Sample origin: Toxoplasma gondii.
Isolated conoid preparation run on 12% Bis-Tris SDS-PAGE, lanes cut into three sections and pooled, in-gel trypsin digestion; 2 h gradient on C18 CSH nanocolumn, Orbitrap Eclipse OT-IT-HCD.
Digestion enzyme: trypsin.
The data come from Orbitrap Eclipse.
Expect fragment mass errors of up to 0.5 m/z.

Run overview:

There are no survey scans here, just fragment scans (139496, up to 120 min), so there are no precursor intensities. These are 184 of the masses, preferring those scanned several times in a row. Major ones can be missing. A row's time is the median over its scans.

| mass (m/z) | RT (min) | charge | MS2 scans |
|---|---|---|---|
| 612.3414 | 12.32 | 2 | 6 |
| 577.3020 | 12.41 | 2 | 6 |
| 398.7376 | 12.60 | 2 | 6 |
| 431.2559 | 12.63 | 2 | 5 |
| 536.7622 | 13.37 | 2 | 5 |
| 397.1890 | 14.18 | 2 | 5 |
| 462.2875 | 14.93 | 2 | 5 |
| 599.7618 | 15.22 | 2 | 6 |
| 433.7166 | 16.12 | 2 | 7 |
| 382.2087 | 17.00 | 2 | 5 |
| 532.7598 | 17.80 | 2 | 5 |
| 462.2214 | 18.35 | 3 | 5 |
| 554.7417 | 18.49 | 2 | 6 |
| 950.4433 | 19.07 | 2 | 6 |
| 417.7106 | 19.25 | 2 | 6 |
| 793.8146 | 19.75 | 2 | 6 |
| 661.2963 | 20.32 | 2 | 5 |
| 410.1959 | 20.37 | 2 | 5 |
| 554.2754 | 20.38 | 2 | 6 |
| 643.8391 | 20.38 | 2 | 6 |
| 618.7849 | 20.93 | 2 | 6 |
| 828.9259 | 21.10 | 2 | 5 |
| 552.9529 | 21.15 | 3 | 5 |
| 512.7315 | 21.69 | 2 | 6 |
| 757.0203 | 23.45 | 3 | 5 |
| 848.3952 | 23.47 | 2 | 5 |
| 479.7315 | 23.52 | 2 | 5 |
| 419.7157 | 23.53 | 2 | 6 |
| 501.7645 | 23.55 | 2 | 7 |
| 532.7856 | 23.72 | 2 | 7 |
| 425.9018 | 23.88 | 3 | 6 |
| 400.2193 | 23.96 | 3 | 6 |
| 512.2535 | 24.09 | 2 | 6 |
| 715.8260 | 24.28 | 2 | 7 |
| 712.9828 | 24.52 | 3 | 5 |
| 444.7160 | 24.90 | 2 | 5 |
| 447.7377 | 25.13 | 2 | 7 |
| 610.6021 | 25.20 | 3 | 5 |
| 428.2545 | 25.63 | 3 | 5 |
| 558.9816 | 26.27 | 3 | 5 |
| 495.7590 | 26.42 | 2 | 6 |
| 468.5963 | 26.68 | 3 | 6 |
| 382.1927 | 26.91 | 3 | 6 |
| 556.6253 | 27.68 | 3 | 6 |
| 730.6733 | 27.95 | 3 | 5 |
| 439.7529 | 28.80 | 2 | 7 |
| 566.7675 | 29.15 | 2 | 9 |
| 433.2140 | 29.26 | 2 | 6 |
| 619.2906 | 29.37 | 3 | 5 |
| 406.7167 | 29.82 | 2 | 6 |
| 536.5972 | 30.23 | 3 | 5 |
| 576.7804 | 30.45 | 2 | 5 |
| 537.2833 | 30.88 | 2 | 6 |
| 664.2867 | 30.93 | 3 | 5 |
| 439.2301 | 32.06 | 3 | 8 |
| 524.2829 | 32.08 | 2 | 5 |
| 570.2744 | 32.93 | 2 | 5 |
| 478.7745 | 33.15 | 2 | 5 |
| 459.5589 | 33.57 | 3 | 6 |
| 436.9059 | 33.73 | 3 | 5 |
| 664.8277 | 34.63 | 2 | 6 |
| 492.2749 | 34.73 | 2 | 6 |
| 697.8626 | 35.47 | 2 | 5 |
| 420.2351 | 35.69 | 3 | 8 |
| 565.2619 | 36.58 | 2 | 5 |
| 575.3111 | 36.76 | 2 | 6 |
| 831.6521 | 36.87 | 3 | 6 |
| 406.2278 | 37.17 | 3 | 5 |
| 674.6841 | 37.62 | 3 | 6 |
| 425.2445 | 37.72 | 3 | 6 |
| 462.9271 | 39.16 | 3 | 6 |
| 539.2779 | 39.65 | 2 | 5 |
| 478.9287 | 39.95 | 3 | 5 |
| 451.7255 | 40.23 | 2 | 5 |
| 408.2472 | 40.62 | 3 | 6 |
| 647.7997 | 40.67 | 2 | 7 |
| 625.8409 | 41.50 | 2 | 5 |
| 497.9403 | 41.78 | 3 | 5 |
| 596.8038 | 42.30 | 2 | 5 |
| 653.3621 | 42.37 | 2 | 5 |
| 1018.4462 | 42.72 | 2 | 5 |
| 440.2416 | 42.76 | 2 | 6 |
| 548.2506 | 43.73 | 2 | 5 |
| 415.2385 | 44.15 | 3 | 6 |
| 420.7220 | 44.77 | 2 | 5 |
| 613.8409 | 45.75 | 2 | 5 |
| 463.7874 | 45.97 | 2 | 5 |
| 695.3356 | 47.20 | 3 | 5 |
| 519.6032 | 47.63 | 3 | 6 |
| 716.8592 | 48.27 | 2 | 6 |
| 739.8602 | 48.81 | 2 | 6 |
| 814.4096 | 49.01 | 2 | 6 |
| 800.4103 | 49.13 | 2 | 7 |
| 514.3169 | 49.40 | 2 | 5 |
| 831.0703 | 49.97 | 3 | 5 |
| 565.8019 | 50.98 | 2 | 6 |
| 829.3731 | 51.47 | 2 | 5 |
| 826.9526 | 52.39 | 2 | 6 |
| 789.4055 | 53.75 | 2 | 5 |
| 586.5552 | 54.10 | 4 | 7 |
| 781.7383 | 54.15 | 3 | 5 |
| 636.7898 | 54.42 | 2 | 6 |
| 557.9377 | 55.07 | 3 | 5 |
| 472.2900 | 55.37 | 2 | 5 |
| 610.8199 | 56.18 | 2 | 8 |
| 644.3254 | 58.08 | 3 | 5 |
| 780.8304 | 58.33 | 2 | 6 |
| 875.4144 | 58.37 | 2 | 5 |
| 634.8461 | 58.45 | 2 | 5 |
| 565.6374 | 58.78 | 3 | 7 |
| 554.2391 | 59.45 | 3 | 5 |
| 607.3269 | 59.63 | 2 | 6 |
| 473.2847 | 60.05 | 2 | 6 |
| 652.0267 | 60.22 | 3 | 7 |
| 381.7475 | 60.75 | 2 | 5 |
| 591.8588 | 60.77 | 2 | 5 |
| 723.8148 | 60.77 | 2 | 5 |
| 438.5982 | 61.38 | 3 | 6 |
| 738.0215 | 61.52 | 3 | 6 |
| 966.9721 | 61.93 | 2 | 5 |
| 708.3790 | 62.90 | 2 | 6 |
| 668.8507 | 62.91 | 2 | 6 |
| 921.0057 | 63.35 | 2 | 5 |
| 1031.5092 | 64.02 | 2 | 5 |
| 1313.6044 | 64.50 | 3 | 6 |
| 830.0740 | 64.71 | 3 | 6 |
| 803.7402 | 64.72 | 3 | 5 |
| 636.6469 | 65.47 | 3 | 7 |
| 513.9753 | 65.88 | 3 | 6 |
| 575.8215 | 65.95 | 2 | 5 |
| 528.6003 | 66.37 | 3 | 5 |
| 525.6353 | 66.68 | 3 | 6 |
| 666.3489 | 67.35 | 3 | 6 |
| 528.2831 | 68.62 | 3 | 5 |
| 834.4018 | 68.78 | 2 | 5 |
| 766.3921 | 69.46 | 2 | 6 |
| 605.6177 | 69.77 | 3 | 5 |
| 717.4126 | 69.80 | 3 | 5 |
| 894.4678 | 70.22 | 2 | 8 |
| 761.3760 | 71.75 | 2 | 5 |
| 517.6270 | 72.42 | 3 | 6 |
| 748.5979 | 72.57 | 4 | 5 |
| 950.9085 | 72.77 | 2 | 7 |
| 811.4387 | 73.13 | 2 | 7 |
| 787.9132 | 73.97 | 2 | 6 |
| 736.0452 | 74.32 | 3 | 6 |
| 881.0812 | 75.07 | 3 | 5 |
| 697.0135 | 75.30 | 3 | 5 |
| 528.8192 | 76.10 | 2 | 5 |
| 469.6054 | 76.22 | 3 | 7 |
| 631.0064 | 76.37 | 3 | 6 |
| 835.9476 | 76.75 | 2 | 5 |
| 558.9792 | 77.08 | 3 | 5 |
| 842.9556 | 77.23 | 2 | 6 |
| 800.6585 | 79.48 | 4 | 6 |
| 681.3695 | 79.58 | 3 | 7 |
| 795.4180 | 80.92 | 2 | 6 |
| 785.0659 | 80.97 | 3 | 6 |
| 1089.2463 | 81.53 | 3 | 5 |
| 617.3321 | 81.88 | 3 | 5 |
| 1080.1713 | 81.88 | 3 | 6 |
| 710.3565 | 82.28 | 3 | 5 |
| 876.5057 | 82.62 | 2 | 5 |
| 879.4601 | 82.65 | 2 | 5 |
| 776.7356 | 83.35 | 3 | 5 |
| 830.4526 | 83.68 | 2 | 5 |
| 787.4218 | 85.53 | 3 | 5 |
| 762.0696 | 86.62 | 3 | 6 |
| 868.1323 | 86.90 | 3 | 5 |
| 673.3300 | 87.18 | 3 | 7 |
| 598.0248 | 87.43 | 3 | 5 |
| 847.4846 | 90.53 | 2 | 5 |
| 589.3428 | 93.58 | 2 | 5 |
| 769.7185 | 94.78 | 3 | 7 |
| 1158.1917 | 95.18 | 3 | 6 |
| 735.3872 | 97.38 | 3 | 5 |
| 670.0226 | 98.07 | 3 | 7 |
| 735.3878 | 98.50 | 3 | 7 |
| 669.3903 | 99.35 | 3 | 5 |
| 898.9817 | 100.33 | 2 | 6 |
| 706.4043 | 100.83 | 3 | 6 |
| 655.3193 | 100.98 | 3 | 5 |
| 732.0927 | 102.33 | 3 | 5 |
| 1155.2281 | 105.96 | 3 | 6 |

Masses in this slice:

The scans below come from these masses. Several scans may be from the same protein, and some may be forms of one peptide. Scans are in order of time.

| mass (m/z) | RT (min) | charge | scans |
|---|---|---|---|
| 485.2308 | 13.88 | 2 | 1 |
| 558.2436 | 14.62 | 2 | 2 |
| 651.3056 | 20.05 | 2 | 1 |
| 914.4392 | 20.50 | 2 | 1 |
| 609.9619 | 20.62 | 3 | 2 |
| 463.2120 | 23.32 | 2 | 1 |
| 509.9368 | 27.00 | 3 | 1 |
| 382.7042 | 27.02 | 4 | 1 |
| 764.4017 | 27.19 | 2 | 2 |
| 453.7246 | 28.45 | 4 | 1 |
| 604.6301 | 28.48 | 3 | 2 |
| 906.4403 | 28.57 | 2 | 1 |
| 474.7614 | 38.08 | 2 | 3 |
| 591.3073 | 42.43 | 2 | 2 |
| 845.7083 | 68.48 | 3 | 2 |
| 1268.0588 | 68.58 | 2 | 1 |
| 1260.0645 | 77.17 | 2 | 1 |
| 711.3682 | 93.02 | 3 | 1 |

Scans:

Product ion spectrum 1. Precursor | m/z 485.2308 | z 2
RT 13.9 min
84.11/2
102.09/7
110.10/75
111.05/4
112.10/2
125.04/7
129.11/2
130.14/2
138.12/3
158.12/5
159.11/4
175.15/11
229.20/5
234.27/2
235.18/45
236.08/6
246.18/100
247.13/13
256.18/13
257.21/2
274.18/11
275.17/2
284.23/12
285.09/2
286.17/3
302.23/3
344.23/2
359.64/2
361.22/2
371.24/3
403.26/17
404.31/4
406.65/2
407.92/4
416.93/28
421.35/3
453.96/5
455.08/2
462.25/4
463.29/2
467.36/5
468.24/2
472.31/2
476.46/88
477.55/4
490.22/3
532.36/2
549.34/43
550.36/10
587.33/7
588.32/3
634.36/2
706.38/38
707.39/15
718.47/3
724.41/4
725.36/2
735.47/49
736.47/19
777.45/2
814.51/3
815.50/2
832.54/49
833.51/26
Assignment: HPWSTDAR (0.99)
Assignments: 158.12 is y1-17 | 175.15 is y1 | 229.20 is y2-17 | 235.18 is b2 | 246.18 is y2 | 344.23 is y3-17 | 361.22 is y3 | 403.26 is b3-18 | 404.31 is b3-18 13C | 416.93 is y7^2 | 421.35 is b3 | 462.25 is y4 | 476.46 is precursor-18^2 | 490.22 is b4-18 | 549.34 is y5 | 550.36 is y5 13C | 706.38 is b6-18 | 707.39 is b6-18 13C | 718.47 is y6-17 | 724.41 is b6 | 725.36 is b6 13C | 735.47 is y6 | 736.47 is y6 13C | 777.45 is b7-18 | 814.51 is y7-18 | 832.54 is y7 | 833.51 is y7 13C

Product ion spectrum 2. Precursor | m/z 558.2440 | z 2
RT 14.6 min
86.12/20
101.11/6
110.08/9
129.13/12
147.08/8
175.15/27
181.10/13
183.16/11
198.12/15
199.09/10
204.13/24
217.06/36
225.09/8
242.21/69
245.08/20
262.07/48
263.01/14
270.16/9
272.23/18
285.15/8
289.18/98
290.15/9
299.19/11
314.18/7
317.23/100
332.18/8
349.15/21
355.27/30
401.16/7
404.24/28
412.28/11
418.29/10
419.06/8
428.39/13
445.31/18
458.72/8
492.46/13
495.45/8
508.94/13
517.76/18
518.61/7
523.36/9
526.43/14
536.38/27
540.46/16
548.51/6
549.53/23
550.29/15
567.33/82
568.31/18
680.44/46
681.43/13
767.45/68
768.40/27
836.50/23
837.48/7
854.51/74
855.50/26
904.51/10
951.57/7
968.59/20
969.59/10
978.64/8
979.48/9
Assignment: M(+15.99)NSSIYDNR (0.99)
Assignments: 86.12 is immonium L/I | 175.15 is y1 | 245.08 is b2-17 | 262.07 is b2 | 272.23 is y2-17 | 289.18 is y2 | 332.18 is b3-17 | 349.15 is b3 | 404.24 is y3 | 418.29 is b4-18 | 549.53 is precursor-18^2 | 567.33 is y4 | 568.31 is y4 13C | 680.44 is y5 | 681.43 is y5 13C | 767.45 is y6 | 768.40 is y6 13C | 836.50 is y7-18 | 854.51 is y7 | 855.50 is y7 13C | 951.57 is y8-17 | 968.59 is y8 | 969.59 is y8 13C

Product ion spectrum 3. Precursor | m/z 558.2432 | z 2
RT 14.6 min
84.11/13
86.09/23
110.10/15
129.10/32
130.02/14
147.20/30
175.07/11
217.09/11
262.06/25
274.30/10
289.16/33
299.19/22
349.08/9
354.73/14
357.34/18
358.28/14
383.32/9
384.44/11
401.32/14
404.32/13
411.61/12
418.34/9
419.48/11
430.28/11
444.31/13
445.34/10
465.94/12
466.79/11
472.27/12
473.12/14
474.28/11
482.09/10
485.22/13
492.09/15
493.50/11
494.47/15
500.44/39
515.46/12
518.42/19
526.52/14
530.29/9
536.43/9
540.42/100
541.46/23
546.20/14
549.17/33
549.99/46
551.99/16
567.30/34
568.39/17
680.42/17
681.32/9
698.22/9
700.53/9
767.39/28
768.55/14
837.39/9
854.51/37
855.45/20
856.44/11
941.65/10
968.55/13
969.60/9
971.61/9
Same precursor as scan 2 and at about the same time. Shared peaks include that scan's y1, y2, y3, y4, y5, y6, y7 and y8.
Assignment: M(+15.99)NSSIYDNR (0.99)
Assignments: 86.09 is immonium L/I | 175.07 is y1 | 262.06 is b2 | 289.16 is y2 | 349.08 is b3 | 384.44 is y6^2 | 404.32 is y3 | 567.30 is y4 | 680.42 is y5 | 681.32 is y5 13C | 767.39 is y6 | 768.55 is y6 13C | 837.39 is y7-17 | 854.51 is y7 | 855.45 is y7 13C | 968.55 is y8 | 969.60 is y8 13C

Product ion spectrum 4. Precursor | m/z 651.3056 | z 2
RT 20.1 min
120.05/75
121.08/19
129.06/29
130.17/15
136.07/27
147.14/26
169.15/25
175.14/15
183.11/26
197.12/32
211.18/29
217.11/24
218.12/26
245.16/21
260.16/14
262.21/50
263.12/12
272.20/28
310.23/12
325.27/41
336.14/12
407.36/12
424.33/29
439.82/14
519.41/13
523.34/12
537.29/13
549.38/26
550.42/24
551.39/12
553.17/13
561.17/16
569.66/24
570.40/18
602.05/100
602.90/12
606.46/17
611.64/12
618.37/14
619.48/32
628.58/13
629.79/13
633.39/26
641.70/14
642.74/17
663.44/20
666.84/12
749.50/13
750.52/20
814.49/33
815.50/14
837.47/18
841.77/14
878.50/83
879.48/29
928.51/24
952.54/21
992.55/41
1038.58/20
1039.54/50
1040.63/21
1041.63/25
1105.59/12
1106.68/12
Assignment: VPLNPQM(+15.99)DEDK (0.99)
Assignments: 147.14 is y1 | 169.15 is a2 | 197.12 is b2 | 245.16 is y2-17 | 262.21 is y2 | 310.23 is b3 | 407.36 is b4-17 | 424.33 is b4 | 439.82 is y7^2 | 602.05 is y10^2 | 878.50 is y7 | 879.48 is y7 13C | 992.55 is y8 | 1105.59 is y9

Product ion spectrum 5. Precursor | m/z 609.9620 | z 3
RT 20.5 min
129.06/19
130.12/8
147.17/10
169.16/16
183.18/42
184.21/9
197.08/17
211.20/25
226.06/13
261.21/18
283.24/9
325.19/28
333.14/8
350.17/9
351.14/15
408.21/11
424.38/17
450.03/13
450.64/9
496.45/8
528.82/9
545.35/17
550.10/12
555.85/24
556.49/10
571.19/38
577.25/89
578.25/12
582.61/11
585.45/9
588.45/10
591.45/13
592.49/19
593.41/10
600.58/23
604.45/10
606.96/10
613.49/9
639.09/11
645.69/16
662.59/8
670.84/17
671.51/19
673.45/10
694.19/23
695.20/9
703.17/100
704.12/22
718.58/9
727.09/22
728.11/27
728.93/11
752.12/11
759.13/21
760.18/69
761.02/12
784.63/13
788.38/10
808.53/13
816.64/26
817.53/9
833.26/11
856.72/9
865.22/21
Against scan 4, the neutral mass is about 526.27 Da heavier. Recurring here: that scan's b2, b4 and y1. Shifted by that mass, divided by the ion's charge: that scan's y2 to 788.38 (y6 here), y7^2 to 703.17 (y11^2 here), y10^2 to 865.22 (y14^2 here).
Assignment: VPLNPQM(+15.99)DEDKHFNK (0.99)
Assignments: 147.17 is y1 | 169.16 is a2 | 197.08 is b2 | 261.21 is y2 | 408.21 is y3 | 424.38 is b4 | 545.35 is y4 | 571.19 is y14-18^3 | 577.25 is y14^3 | 673.45 is y5 | 703.17 is y11^2 | 760.18 is y12^2 | 784.63 is b13^2 | 788.38 is y6 | 816.64 is y13^2 | 865.22 is y14^2

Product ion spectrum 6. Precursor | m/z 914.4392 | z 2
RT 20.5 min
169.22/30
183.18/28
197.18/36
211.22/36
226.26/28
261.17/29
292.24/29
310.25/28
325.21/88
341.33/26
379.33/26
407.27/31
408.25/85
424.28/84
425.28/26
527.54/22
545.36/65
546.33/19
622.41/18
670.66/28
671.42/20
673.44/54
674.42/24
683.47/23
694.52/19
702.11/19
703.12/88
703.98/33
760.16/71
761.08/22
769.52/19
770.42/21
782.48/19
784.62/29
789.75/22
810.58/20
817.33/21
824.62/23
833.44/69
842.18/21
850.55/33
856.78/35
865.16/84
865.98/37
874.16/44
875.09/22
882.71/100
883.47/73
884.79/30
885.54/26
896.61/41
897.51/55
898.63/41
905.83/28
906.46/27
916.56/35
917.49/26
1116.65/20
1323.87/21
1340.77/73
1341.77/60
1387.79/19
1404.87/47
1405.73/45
The same neutral mass as scan 5, at another charge and at about the same time. Shared peaks include scan 5's b13^2, y2, y3, y4, y5, y11^2, y12^2 and y14^2.
Assignment: VPLNPQM(+15.99)DEDKHFNK (0.99)
Assignments: 169.22 is a2 | 197.18 is b2 | 261.17 is y2 | 292.24 is b3-18 | 310.25 is b3 | 407.27 is b4-17 | 408.25 is y3 | 424.28 is b4 | 425.28 is b4 13C | 545.36 is y4 | 546.33 is y4 13C | 673.44 is y5 | 674.42 is y5 13C | 703.12 is y11^2 | 760.16 is y12^2 | 770.42 is y6-18 | 784.62 is b13^2 | 865.16 is y14^2 | 917.49 is y7 | 1404.87 is y11 | 1405.73 is y11 13C

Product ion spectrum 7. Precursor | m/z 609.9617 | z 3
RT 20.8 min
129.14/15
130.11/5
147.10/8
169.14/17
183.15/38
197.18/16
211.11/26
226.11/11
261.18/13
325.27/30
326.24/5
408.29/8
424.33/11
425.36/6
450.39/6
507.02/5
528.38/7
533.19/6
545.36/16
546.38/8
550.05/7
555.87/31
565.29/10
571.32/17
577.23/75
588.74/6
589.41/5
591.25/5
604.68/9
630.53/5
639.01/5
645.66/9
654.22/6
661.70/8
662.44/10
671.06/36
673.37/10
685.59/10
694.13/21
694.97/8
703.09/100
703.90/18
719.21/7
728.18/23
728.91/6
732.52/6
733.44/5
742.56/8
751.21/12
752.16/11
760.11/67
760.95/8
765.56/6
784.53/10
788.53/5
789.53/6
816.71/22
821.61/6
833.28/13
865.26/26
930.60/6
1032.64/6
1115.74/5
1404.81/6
Same neutral mass as scan 6, in a different charge state and at about the same time. Shared peaks include scan 6's y2, y3, y4, y5, y11, y11^2, y12^2 and y14^2.
Assignment: VPLNPQM(+15.99)DEDKHFNK (0.99)
Assignments: 129.14 is y1-18 | 147.10 is y1 | 169.14 is a2 | 197.18 is b2 | 261.18 is y2 | 325.27 is b6^2 | 408.29 is y3 | 424.33 is b4 | 450.39 is y7-18^2 | 507.02 is y12^3 | 528.38 is y4-17 | 545.36 is y4 | 577.23 is y14^3 | 654.22 is y10^2 | 673.37 is y5 | 694.13 is y11-18^2 | 703.09 is y11^2 | 760.11 is y12^2 | 784.53 is b13^2 | 788.53 is y6 | 816.71 is y13^2 | 865.26 is y14^2 | 1032.64 is y8 | 1404.81 is y11

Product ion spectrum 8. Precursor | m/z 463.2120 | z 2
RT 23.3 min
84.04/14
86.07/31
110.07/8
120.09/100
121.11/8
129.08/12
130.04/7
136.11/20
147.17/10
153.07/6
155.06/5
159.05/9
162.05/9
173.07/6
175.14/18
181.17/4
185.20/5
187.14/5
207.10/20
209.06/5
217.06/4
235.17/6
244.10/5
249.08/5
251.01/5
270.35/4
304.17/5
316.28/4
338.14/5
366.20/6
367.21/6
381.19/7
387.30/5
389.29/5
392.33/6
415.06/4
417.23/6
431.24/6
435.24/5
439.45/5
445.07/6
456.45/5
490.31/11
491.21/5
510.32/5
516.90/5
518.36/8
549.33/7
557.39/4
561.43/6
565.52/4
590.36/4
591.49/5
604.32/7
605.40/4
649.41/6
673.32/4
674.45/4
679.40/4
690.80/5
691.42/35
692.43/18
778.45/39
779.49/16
Assignment: FSSNWER (0.95)
Assignments: 159.05 is immonium W | 175.14 is y1 | 207.10 is a2 | 217.06 is b2-18 | 235.17 is b2 | 490.31 is y3 | 491.21 is y3 13C | 673.32 is y5-18 | 691.42 is y5 | 692.43 is y5 13C | 778.45 is y6 | 779.49 is y6 13C

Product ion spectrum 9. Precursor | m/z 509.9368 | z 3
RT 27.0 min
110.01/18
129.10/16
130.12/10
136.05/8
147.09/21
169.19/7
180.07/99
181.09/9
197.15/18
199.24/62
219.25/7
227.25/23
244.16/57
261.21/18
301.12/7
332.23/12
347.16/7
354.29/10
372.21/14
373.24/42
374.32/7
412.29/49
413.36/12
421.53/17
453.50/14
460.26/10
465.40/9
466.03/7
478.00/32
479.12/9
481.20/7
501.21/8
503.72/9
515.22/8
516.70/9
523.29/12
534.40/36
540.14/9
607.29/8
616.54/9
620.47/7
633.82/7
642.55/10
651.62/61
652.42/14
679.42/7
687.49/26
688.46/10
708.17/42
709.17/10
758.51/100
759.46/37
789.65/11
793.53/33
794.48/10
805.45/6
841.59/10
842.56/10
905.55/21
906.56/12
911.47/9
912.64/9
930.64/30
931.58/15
Assignment: LLAYHHGLYSPEK (0.99)
Assignments: 110.01 is immonium H | 136.05 is immonium Y | 147.09 is y1 | 199.24 is a2 | 227.25 is b2 | 373.24 is y3 | 374.32 is y3 13C | 453.50 is b8^2 | 460.26 is y4 | 466.03 is y8^2 | 534.40 is y9^2 | 642.55 is y11-18^2 | 651.62 is y11^2 | 708.17 is y12^2 | 793.53 is y7 | 794.48 is y7 13C | 905.55 is b8 | 906.56 is b8 13C | 930.64 is y8 | 931.58 is y8 13C

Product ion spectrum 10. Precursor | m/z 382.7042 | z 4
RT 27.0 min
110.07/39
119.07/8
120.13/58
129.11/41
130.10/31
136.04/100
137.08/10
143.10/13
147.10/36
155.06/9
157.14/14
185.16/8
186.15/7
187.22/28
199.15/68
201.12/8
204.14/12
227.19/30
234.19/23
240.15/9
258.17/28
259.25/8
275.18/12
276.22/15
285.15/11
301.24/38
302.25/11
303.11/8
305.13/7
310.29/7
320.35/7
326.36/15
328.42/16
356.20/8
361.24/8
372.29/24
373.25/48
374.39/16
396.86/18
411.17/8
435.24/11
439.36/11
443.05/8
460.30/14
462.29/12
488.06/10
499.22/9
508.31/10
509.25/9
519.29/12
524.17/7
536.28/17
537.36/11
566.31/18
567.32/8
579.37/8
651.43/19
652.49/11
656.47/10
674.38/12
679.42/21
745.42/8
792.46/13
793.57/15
Same neutral mass as scan 9, in a different charge state and at about the same time. The peaks in common include that scan's b2, y1, y3, y4, y7 and y11^2.
Assignment: LLAYHHGLYSPEK (0.99)
Assignments: 110.07 is immonium H | 129.11 is y1-18 | 136.04 is immonium Y | 147.10 is y1 | 187.22 is y3^2 | 199.15 is a2 | 227.19 is b2 | 258.17 is y2-18 | 276.22 is y2 | 356.20 is y3-17 | 373.25 is y3 | 374.39 is y3 13C | 396.86 is b7^2 | 460.30 is y4 | 651.43 is y11^2 | 792.46 is b7 | 793.57 is y7

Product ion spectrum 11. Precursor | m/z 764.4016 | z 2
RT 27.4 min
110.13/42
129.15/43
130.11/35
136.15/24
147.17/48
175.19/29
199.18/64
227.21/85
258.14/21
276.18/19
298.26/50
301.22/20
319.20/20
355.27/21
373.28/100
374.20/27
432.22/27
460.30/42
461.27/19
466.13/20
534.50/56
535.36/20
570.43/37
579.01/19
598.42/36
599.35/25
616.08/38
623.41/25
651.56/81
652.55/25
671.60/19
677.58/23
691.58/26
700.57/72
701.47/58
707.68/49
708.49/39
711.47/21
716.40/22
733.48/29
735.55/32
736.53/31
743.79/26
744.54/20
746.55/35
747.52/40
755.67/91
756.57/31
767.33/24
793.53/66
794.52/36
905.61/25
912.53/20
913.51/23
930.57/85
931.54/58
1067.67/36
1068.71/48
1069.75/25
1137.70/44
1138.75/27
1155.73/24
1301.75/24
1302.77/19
The same neutral mass as scan 9, at another charge and at about the same time. The peaks in common include scan 9's y1, y3, y4, y7, y8, y8^2, y9^2 and y11^2.
Assignment: LLAYHHGLYSPEK (0.99)
Assignments: 110.13 is immonium H | 129.15 is y1-18 | 136.15 is immonium Y | 147.17 is y1 | 199.18 is a2 | 227.21 is b2 | 258.14 is y2-18 | 276.18 is y2 | 298.26 is b3 | 355.27 is y3-18 | 373.28 is y3 | 374.20 is y3 13C | 460.30 is y4 | 466.13 is y8^2 | 534.50 is y9^2 | 570.43 is a5 | 598.42 is b5 | 616.08 is y10^2 | 623.41 is y5 | 651.56 is y11^2 | 691.58 is b12^2 | 735.55 is b6 | 755.67 is precursor-18^2 | 793.53 is y7 | 794.52 is y7 13C | 905.61 is b8 | 912.53 is y8-18 | 913.51 is y8-17 | 930.57 is y8 | 931.54 is y8 13C | 1067.67 is y9 | 1068.71 is b9 | 1069.75 is b9 13C | 1155.73 is b10 | 1301.75 is y11 | 1302.77 is y11 13C

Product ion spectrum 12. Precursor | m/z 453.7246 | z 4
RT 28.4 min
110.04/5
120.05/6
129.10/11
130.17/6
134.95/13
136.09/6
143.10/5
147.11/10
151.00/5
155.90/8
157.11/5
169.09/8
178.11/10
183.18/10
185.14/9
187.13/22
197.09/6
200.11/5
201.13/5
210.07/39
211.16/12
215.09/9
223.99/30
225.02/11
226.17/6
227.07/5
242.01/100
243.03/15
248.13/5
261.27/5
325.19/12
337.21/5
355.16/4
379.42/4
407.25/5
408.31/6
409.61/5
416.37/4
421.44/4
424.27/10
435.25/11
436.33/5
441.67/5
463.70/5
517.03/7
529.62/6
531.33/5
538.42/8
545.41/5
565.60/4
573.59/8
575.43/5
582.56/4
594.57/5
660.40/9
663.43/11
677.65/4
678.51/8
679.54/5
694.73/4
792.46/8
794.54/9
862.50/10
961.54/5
Compared with scan 7, this peptide measures about 15.99 Da lighter. The peaks in common include scan 7's b2, b4, b6^2, y1, y3 and y4.
Assignment: VPLNPQMDEDKHFNK (0.90)
Assignments: 110.04 is immonium H | 120.05 is immonium F | 129.10 is y1-18 | 147.11 is y1 | 155.90 is b3^2 | 169.09 is a2 | 197.09 is b2 | 325.19 is b6^2 | 407.25 is b4-17 | 408.31 is y3 | 424.27 is b4 | 517.03 is y8^2 | 545.41 is y4 | 582.56 is y9^2

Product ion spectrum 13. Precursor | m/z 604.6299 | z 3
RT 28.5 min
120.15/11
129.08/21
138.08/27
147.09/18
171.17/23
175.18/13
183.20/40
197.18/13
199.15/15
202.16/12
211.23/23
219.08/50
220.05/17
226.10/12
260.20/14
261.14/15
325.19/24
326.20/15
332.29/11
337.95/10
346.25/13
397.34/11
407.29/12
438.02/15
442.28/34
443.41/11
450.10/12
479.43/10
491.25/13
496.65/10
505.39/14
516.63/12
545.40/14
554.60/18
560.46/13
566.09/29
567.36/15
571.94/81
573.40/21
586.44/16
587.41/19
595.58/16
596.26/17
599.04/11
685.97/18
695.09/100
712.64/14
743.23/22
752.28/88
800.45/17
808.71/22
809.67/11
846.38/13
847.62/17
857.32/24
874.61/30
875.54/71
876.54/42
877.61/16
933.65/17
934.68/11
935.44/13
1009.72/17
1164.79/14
Same neutral mass as scan 12, in a different charge state and at about the same time. Shared peaks include that scan's b2, y1, y4 and y8^2.
Assignment: VPLNPQMDEDKHFNK (0.99)
Assignments: 120.15 is immonium F | 129.08 is y1-18 | 147.09 is y1 | 197.18 is b2 | 261.14 is y2 | 407.29 is b4-17 | 516.63 is y8^2 | 545.40 is y4 | 571.94 is y14^3 | 695.09 is y11^2 | 752.28 is y12^2 | 808.71 is y13^2 | 857.32 is y14^2

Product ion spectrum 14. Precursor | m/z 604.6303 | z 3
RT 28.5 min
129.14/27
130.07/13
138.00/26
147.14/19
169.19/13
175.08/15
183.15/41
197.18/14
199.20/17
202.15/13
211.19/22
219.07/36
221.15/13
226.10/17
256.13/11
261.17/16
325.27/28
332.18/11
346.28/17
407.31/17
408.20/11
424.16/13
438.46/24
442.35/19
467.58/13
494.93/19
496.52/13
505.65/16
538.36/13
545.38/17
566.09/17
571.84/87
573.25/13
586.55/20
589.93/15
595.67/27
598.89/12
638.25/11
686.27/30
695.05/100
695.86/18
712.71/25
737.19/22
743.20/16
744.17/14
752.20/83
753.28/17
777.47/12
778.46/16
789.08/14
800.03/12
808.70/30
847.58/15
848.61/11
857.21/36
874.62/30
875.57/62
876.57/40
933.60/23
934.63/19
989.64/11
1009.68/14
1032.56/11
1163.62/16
Same neutral mass as scan 12, in a different charge state and at about the same time. The peaks in common include that scan's b2, b4, y1 and y4.
Assignment: VPLNPQMDEDKHFNK (0.99)
Assignments: 129.14 is y1-18 | 147.14 is y1 | 169.19 is a2 | 197.18 is b2 | 261.17 is y2 | 407.31 is b4-17 | 424.16 is b4 | 545.38 is y4 | 571.84 is y14^3 | 598.89 is precursor-18^3 | 695.05 is y11^2 | 752.20 is y12^2 | 808.70 is y13^2 | 857.21 is y14^2 | 1032.56 is y8 | 1163.62 is y9

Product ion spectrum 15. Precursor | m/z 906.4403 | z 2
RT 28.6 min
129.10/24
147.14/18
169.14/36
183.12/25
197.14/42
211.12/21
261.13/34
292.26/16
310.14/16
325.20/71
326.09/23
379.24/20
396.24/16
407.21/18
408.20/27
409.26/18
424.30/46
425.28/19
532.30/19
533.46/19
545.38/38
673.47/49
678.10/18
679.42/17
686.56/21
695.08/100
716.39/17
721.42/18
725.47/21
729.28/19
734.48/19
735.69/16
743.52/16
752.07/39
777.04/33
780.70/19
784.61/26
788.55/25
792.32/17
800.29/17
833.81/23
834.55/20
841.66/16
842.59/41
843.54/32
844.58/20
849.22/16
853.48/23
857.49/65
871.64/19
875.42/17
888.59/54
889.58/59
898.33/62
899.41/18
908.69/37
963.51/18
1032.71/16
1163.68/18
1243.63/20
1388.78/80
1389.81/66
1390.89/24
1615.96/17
Same neutral mass as scan 13, at another charge and at about the same time. Shared peaks include that scan's b2, y1, y2, y4, y11^2 and y12^2.
Assignment: VPLNPQMDEDKHFNK (0.99)
Assignments: 129.10 is y1-18 | 147.14 is y1 | 169.14 is a2 | 197.14 is b2 | 261.13 is y2 | 292.26 is b3-18 | 310.14 is b3 | 396.24 is a4 | 407.21 is b4-17 | 408.20 is y3 | 424.30 is b4 | 545.38 is y4 | 673.47 is y5 | 695.08 is y11^2 | 752.07 is y12^2 | 780.70 is b7 | 788.55 is y6 | 898.33 is precursor-17^2 | 1032.71 is y8 | 1163.68 is y9 | 1388.78 is y11 | 1389.81 is y11 13C | 1615.96 is y13

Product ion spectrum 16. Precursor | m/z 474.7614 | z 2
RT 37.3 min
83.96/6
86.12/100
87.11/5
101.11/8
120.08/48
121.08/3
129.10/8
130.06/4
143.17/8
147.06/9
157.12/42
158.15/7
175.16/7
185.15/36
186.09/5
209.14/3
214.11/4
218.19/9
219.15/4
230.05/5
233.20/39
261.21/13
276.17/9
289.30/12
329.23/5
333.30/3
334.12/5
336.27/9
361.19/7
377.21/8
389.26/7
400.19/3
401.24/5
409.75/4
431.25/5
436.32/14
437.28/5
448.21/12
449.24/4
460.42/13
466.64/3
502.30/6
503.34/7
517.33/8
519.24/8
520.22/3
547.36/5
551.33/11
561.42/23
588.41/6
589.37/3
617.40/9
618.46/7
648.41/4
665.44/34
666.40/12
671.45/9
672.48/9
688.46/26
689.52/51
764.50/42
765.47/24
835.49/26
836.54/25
Assignment: LAVNDFAAK (0.99)
Assignments: 120.08 is immonium F | 129.10 is y1-18 | 147.06 is y1 | 157.12 is a2 | 185.15 is b2 | 218.19 is y2 | 276.17 is y5^2 | 289.30 is y3 | 333.30 is y6^2 | 436.32 is y4 | 437.28 is y4 13C | 551.33 is y5 | 648.41 is y6-17 | 665.44 is y6 | 666.40 is y6 13C | 764.50 is y7 | 765.47 is y7 13C | 835.49 is y8

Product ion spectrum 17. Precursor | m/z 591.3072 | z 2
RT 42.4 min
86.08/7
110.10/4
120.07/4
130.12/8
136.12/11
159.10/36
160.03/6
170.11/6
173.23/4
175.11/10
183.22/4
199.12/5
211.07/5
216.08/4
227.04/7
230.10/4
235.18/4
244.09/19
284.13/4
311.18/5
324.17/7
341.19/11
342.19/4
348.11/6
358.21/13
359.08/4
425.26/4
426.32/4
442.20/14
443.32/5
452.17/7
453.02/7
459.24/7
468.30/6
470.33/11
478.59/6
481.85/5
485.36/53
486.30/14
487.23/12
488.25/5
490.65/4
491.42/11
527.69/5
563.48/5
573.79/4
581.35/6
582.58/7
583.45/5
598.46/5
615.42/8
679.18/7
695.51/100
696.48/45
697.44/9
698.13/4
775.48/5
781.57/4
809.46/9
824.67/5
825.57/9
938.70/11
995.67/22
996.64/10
Assignment: WGNEPIPVNR (0.99)
Assignments: 86.08 is immonium L/I | 175.11 is y1 | 244.09 is b2 | 341.19 is b3-17 | 358.21 is b3 | 359.08 is b3 13C | 459.24 is a4 | 468.30 is y4-17 | 485.36 is y4 | 486.30 is y4 13C | 487.23 is b4 | 581.35 is y5-17 | 598.46 is y5 | 695.51 is y6 | 696.48 is y6 13C | 697.44 is b6 | 824.67 is y7 | 938.70 is y8 | 995.67 is y9 | 996.64 is y9 13C

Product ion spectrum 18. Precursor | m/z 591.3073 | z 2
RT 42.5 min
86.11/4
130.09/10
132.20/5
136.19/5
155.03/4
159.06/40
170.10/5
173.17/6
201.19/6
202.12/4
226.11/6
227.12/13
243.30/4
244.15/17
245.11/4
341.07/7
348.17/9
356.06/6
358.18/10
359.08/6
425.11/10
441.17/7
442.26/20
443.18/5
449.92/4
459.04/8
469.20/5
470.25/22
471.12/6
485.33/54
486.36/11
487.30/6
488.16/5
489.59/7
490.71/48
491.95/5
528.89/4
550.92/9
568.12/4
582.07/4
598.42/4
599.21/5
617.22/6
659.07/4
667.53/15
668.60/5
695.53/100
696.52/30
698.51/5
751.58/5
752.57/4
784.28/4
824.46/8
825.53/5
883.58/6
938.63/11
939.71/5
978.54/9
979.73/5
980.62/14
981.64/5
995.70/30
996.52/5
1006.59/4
The same precursor as scan 17 and at about the same time. The peaks in common include that scan's b2, b3, y4, y5, y6, y7, y8 and y9.
Assignment: WGNEPIPVNR (0.99)
Assignments: 86.11 is immonium L/I | 226.11 is b2-18 | 227.12 is b2-17 | 244.15 is b2 | 341.07 is b3-17 | 348.17 is y6^2 | 358.18 is b3 | 469.20 is b4-18 | 470.25 is b4-17 | 471.12 is b4-17 13C | 485.33 is y4 | 486.36 is y4 13C | 598.42 is y5 | 695.53 is y6 | 696.52 is y6 13C | 824.46 is y7 | 938.63 is y8 | 939.71 is y8 13C | 978.54 is y9-17 | 979.73 is y9-17 13C | 995.70 is y9 | 996.52 is y9 13C

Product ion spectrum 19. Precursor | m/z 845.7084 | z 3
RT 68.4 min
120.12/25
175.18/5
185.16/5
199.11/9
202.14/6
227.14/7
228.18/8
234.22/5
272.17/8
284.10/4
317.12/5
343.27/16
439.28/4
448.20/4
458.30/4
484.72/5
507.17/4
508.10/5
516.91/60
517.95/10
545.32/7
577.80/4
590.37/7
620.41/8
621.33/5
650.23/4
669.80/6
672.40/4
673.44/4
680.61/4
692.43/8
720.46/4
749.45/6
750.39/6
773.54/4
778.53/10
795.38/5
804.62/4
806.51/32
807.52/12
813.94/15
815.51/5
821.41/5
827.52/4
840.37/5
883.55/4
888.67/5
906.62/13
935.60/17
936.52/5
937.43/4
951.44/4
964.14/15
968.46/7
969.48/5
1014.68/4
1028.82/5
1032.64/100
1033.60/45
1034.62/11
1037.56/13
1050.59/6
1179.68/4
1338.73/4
Assignment: INTQYSNM(+15.99)VSDSFPEGGFSDAPR (0.99)
Assignments: 120.12 is immonium F | 175.18 is y1 | 228.18 is b2 | 272.17 is y2 | 343.27 is y3 | 439.28 is b4-18 | 458.30 is y4 | 516.91 is y10^2 | 545.32 is y5 | 590.37 is y11^2 | 620.41 is b5 | 692.43 is y6 | 749.45 is y7 | 806.51 is y8 | 807.52 is y8 13C | 821.41 is b7 | 935.60 is y9 | 936.52 is y9 13C | 951.44 is b8-17 | 968.46 is b8 | 969.48 is b8 13C | 1032.64 is y10 | 1033.60 is y10 13C | 1050.59 is b9-17 | 1179.68 is y11

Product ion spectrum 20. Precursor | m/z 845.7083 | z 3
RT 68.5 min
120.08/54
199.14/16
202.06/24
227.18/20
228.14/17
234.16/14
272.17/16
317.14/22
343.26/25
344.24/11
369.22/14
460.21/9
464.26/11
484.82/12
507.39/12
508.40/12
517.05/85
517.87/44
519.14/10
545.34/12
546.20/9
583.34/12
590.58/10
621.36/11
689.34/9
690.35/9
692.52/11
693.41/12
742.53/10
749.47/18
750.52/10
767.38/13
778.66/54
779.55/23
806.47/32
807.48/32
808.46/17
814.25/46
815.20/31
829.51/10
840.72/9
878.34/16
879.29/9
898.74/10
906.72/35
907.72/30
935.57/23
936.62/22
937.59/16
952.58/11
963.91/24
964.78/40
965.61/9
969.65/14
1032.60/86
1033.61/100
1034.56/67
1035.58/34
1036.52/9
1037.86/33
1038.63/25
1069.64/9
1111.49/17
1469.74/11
Same precursor as scan 19 and at about the same time. Shared peaks include that scan's y5, y6, y7, y8, y9, y10, y10^2 and y11^2.
Assignment: INTQYSNM(+15.99)VSDSFPEGGFSDAPR (0.90)
Assignments: 120.08 is immonium F | 272.17 is y2 | 343.26 is y3 | 517.05 is y10^2 | 545.34 is y5 | 590.58 is y11^2 | 689.34 is b6-18 | 690.35 is b6-17 | 692.52 is y6 | 749.47 is y7 | 750.52 is y7 13C | 806.47 is y8 | 935.57 is y9 | 1032.60 is y10

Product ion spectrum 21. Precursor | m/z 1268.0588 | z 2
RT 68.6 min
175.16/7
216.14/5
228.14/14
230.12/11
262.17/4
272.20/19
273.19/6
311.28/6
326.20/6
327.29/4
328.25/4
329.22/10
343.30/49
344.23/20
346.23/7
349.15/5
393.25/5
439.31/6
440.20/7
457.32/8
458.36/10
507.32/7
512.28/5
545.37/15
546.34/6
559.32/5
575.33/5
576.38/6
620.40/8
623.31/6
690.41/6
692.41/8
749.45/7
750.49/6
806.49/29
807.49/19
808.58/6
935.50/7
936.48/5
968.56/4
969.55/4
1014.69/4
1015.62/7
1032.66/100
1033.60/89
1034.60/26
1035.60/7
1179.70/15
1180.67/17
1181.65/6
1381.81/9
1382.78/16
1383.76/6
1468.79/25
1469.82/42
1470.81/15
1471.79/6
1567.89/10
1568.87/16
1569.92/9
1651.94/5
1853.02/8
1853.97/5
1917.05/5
The same neutral mass as scan 20, in a different charge state and at about the same time. Shared peaks include that scan's y2, y3, y5, y6, y7, y8, y9 and y10.
Assignment: INTQYSNM(+15.99)VSDSFPEGGFSDAPR (0.99)
Assignments: 175.16 is y1 | 228.14 is b2 | 272.20 is y2 | 311.28 is b3-18 | 326.20 is y3-17 | 329.22 is b3 | 343.30 is y3 | 439.31 is b4-18 | 457.32 is b4 | 458.36 is y4 | 545.37 is y5 | 546.34 is y5 13C | 620.40 is b5 | 690.41 is b6-17 | 692.41 is y6 | 749.45 is y7 | 806.49 is y8 | 807.49 is y8 13C | 935.50 is y9 | 936.48 is y9 13C | 968.56 is b8 | 1014.69 is y10-18 | 1015.62 is y10-17 | 1032.66 is y10 | 1179.70 is y11 | 1381.81 is y13 | 1468.79 is y14 | 1567.89 is y15

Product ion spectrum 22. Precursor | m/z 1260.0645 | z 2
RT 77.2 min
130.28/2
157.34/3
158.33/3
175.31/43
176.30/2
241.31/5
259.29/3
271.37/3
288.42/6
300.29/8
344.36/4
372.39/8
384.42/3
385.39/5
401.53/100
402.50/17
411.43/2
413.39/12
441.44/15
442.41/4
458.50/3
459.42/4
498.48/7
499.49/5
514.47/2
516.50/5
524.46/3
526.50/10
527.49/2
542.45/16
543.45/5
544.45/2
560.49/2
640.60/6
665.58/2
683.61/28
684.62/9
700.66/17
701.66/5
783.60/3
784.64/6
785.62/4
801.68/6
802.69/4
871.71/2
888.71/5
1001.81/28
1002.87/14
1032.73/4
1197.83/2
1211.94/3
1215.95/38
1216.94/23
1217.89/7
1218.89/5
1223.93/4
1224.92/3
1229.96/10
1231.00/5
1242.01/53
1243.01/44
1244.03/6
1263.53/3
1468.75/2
Assignment: INTQYSNMVSDSFPEGGFSDAPR (0.60); else AENSHC(+57.02)ETPKFASTEREEGPSR (0.10); else none of these (0.30)
Assignments (best match): 175.31 is y1 | 1468.75 is y14

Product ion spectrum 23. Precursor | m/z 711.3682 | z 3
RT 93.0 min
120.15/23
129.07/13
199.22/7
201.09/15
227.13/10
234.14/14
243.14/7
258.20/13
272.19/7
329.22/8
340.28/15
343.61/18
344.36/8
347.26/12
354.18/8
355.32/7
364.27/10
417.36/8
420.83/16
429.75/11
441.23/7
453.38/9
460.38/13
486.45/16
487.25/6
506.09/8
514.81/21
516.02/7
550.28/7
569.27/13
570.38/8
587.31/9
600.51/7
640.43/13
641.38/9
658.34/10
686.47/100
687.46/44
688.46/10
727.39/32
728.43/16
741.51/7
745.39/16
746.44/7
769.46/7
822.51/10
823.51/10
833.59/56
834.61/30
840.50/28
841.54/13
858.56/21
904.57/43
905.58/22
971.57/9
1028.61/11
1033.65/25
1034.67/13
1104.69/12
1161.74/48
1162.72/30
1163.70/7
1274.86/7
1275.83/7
Assignment: EGGQSGAASILGAEAFPELLSK (0.99)
Assignments: 120.15 is immonium F | 234.14 is y2 | 329.22 is y3-18 | 347.26 is y3 | 354.18 is b4-18 | 417.36 is y7^2 | 429.75 is b10^2 | 441.23 is b5-18 | 460.38 is y4 | 486.45 is b11^2 | 514.81 is b12^2 | 550.28 is b13^2 | 569.27 is b7-18 | 587.31 is b7 | 640.43 is b8-18 | 658.34 is b8 | 686.47 is y6 | 687.46 is y6 13C | 727.39 is b9-18 | 728.43 is b9-18 13C | 745.39 is b9 | 746.44 is b9 13C | 833.59 is y7 | 834.61 is y7 13C | 840.50 is b10-18 | 841.54 is b10-18 13C | 858.56 is b10 | 904.57 is y8 | 905.58 is y8 13C | 971.57 is b11 | 1028.61 is b12 | 1033.65 is y9 | 1034.67 is y9 13C | 1104.69 is y10 | 1161.74 is y11 | 1162.72 is y11 13C | 1274.86 is y12 | 1275.83 is y12 13C

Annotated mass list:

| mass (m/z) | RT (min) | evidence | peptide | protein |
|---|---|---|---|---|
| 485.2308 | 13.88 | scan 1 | HPWSTDAR | Uncharacterized protein (S8FBB2) |
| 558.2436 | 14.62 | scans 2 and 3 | M(+15.99)NSSIYDNR | Uncharacterized protein (S8FBB2) |
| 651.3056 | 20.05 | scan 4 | VPLNPQM(+15.99)DEDK | Uncharacterized protein (S8FBB2) |
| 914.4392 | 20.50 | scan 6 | VPLNPQM(+15.99)DEDKHFNK | Uncharacterized protein (S8FBB2) |
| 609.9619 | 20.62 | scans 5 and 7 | VPLNPQM(+15.99)DEDKHFNK | Uncharacterized protein (S8FBB2) |
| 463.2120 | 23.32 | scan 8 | FSSNWER | Uncharacterized protein (S8FBB2) |
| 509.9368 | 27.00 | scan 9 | LLAYHHGLYSPEK | Uncharacterized protein (S8FBB2) |
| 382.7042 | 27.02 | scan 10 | LLAYHHGLYSPEK | Uncharacterized protein (S8FBB2) |
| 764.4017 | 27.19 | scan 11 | LLAYHHGLYSPEK | Uncharacterized protein (S8FBB2) |
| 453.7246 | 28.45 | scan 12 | VPLNPQMDEDKHFNK | Uncharacterized protein (S8FBB2) |
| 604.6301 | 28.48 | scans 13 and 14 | VPLNPQMDEDKHFNK | Uncharacterized protein (S8FBB2) |
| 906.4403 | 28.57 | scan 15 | VPLNPQMDEDKHFNK | Uncharacterized protein (S8FBB2) |
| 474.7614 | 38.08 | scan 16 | LAVNDFAAK | Uncharacterized protein (S8FBB2) |
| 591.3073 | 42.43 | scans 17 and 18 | WGNEPIPVNR | Uncharacterized protein (S8FBB2) |
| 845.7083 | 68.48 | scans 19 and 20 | INTQYSNM(+15.99)VSDSFPEGGFSDAPR | Uncharacterized protein (S8FBB2) |
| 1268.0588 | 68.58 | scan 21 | INTQYSNM(+15.99)VSDSFPEGGFSDAPR | Uncharacterized protein (S8FBB2) |
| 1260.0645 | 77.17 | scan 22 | INTQYSNMVSDSFPEGGFSDAPR (uncertain) | Uncharacterized protein (S8FBB2), if the peptide is right |
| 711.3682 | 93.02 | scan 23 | EGGQSGAASILGAEAFPELLSK | Uncharacterized protein (S8FBB2) |

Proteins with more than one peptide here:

- Scans 1, 2, 3, 4, 5, 6, 7, 8, 9, 10, 11, 12, 13, 14, 15, 16, 17, 18, 19, 20, 21 and 23: 10 peptides of Uncharacterized protein (TGME49_223040, S8FBB2). These scans cover residues 6-42, 45-54, 60-68, 75-82, 95-137 and 150-158 of its 239 residues. Scan 22 may belong here too.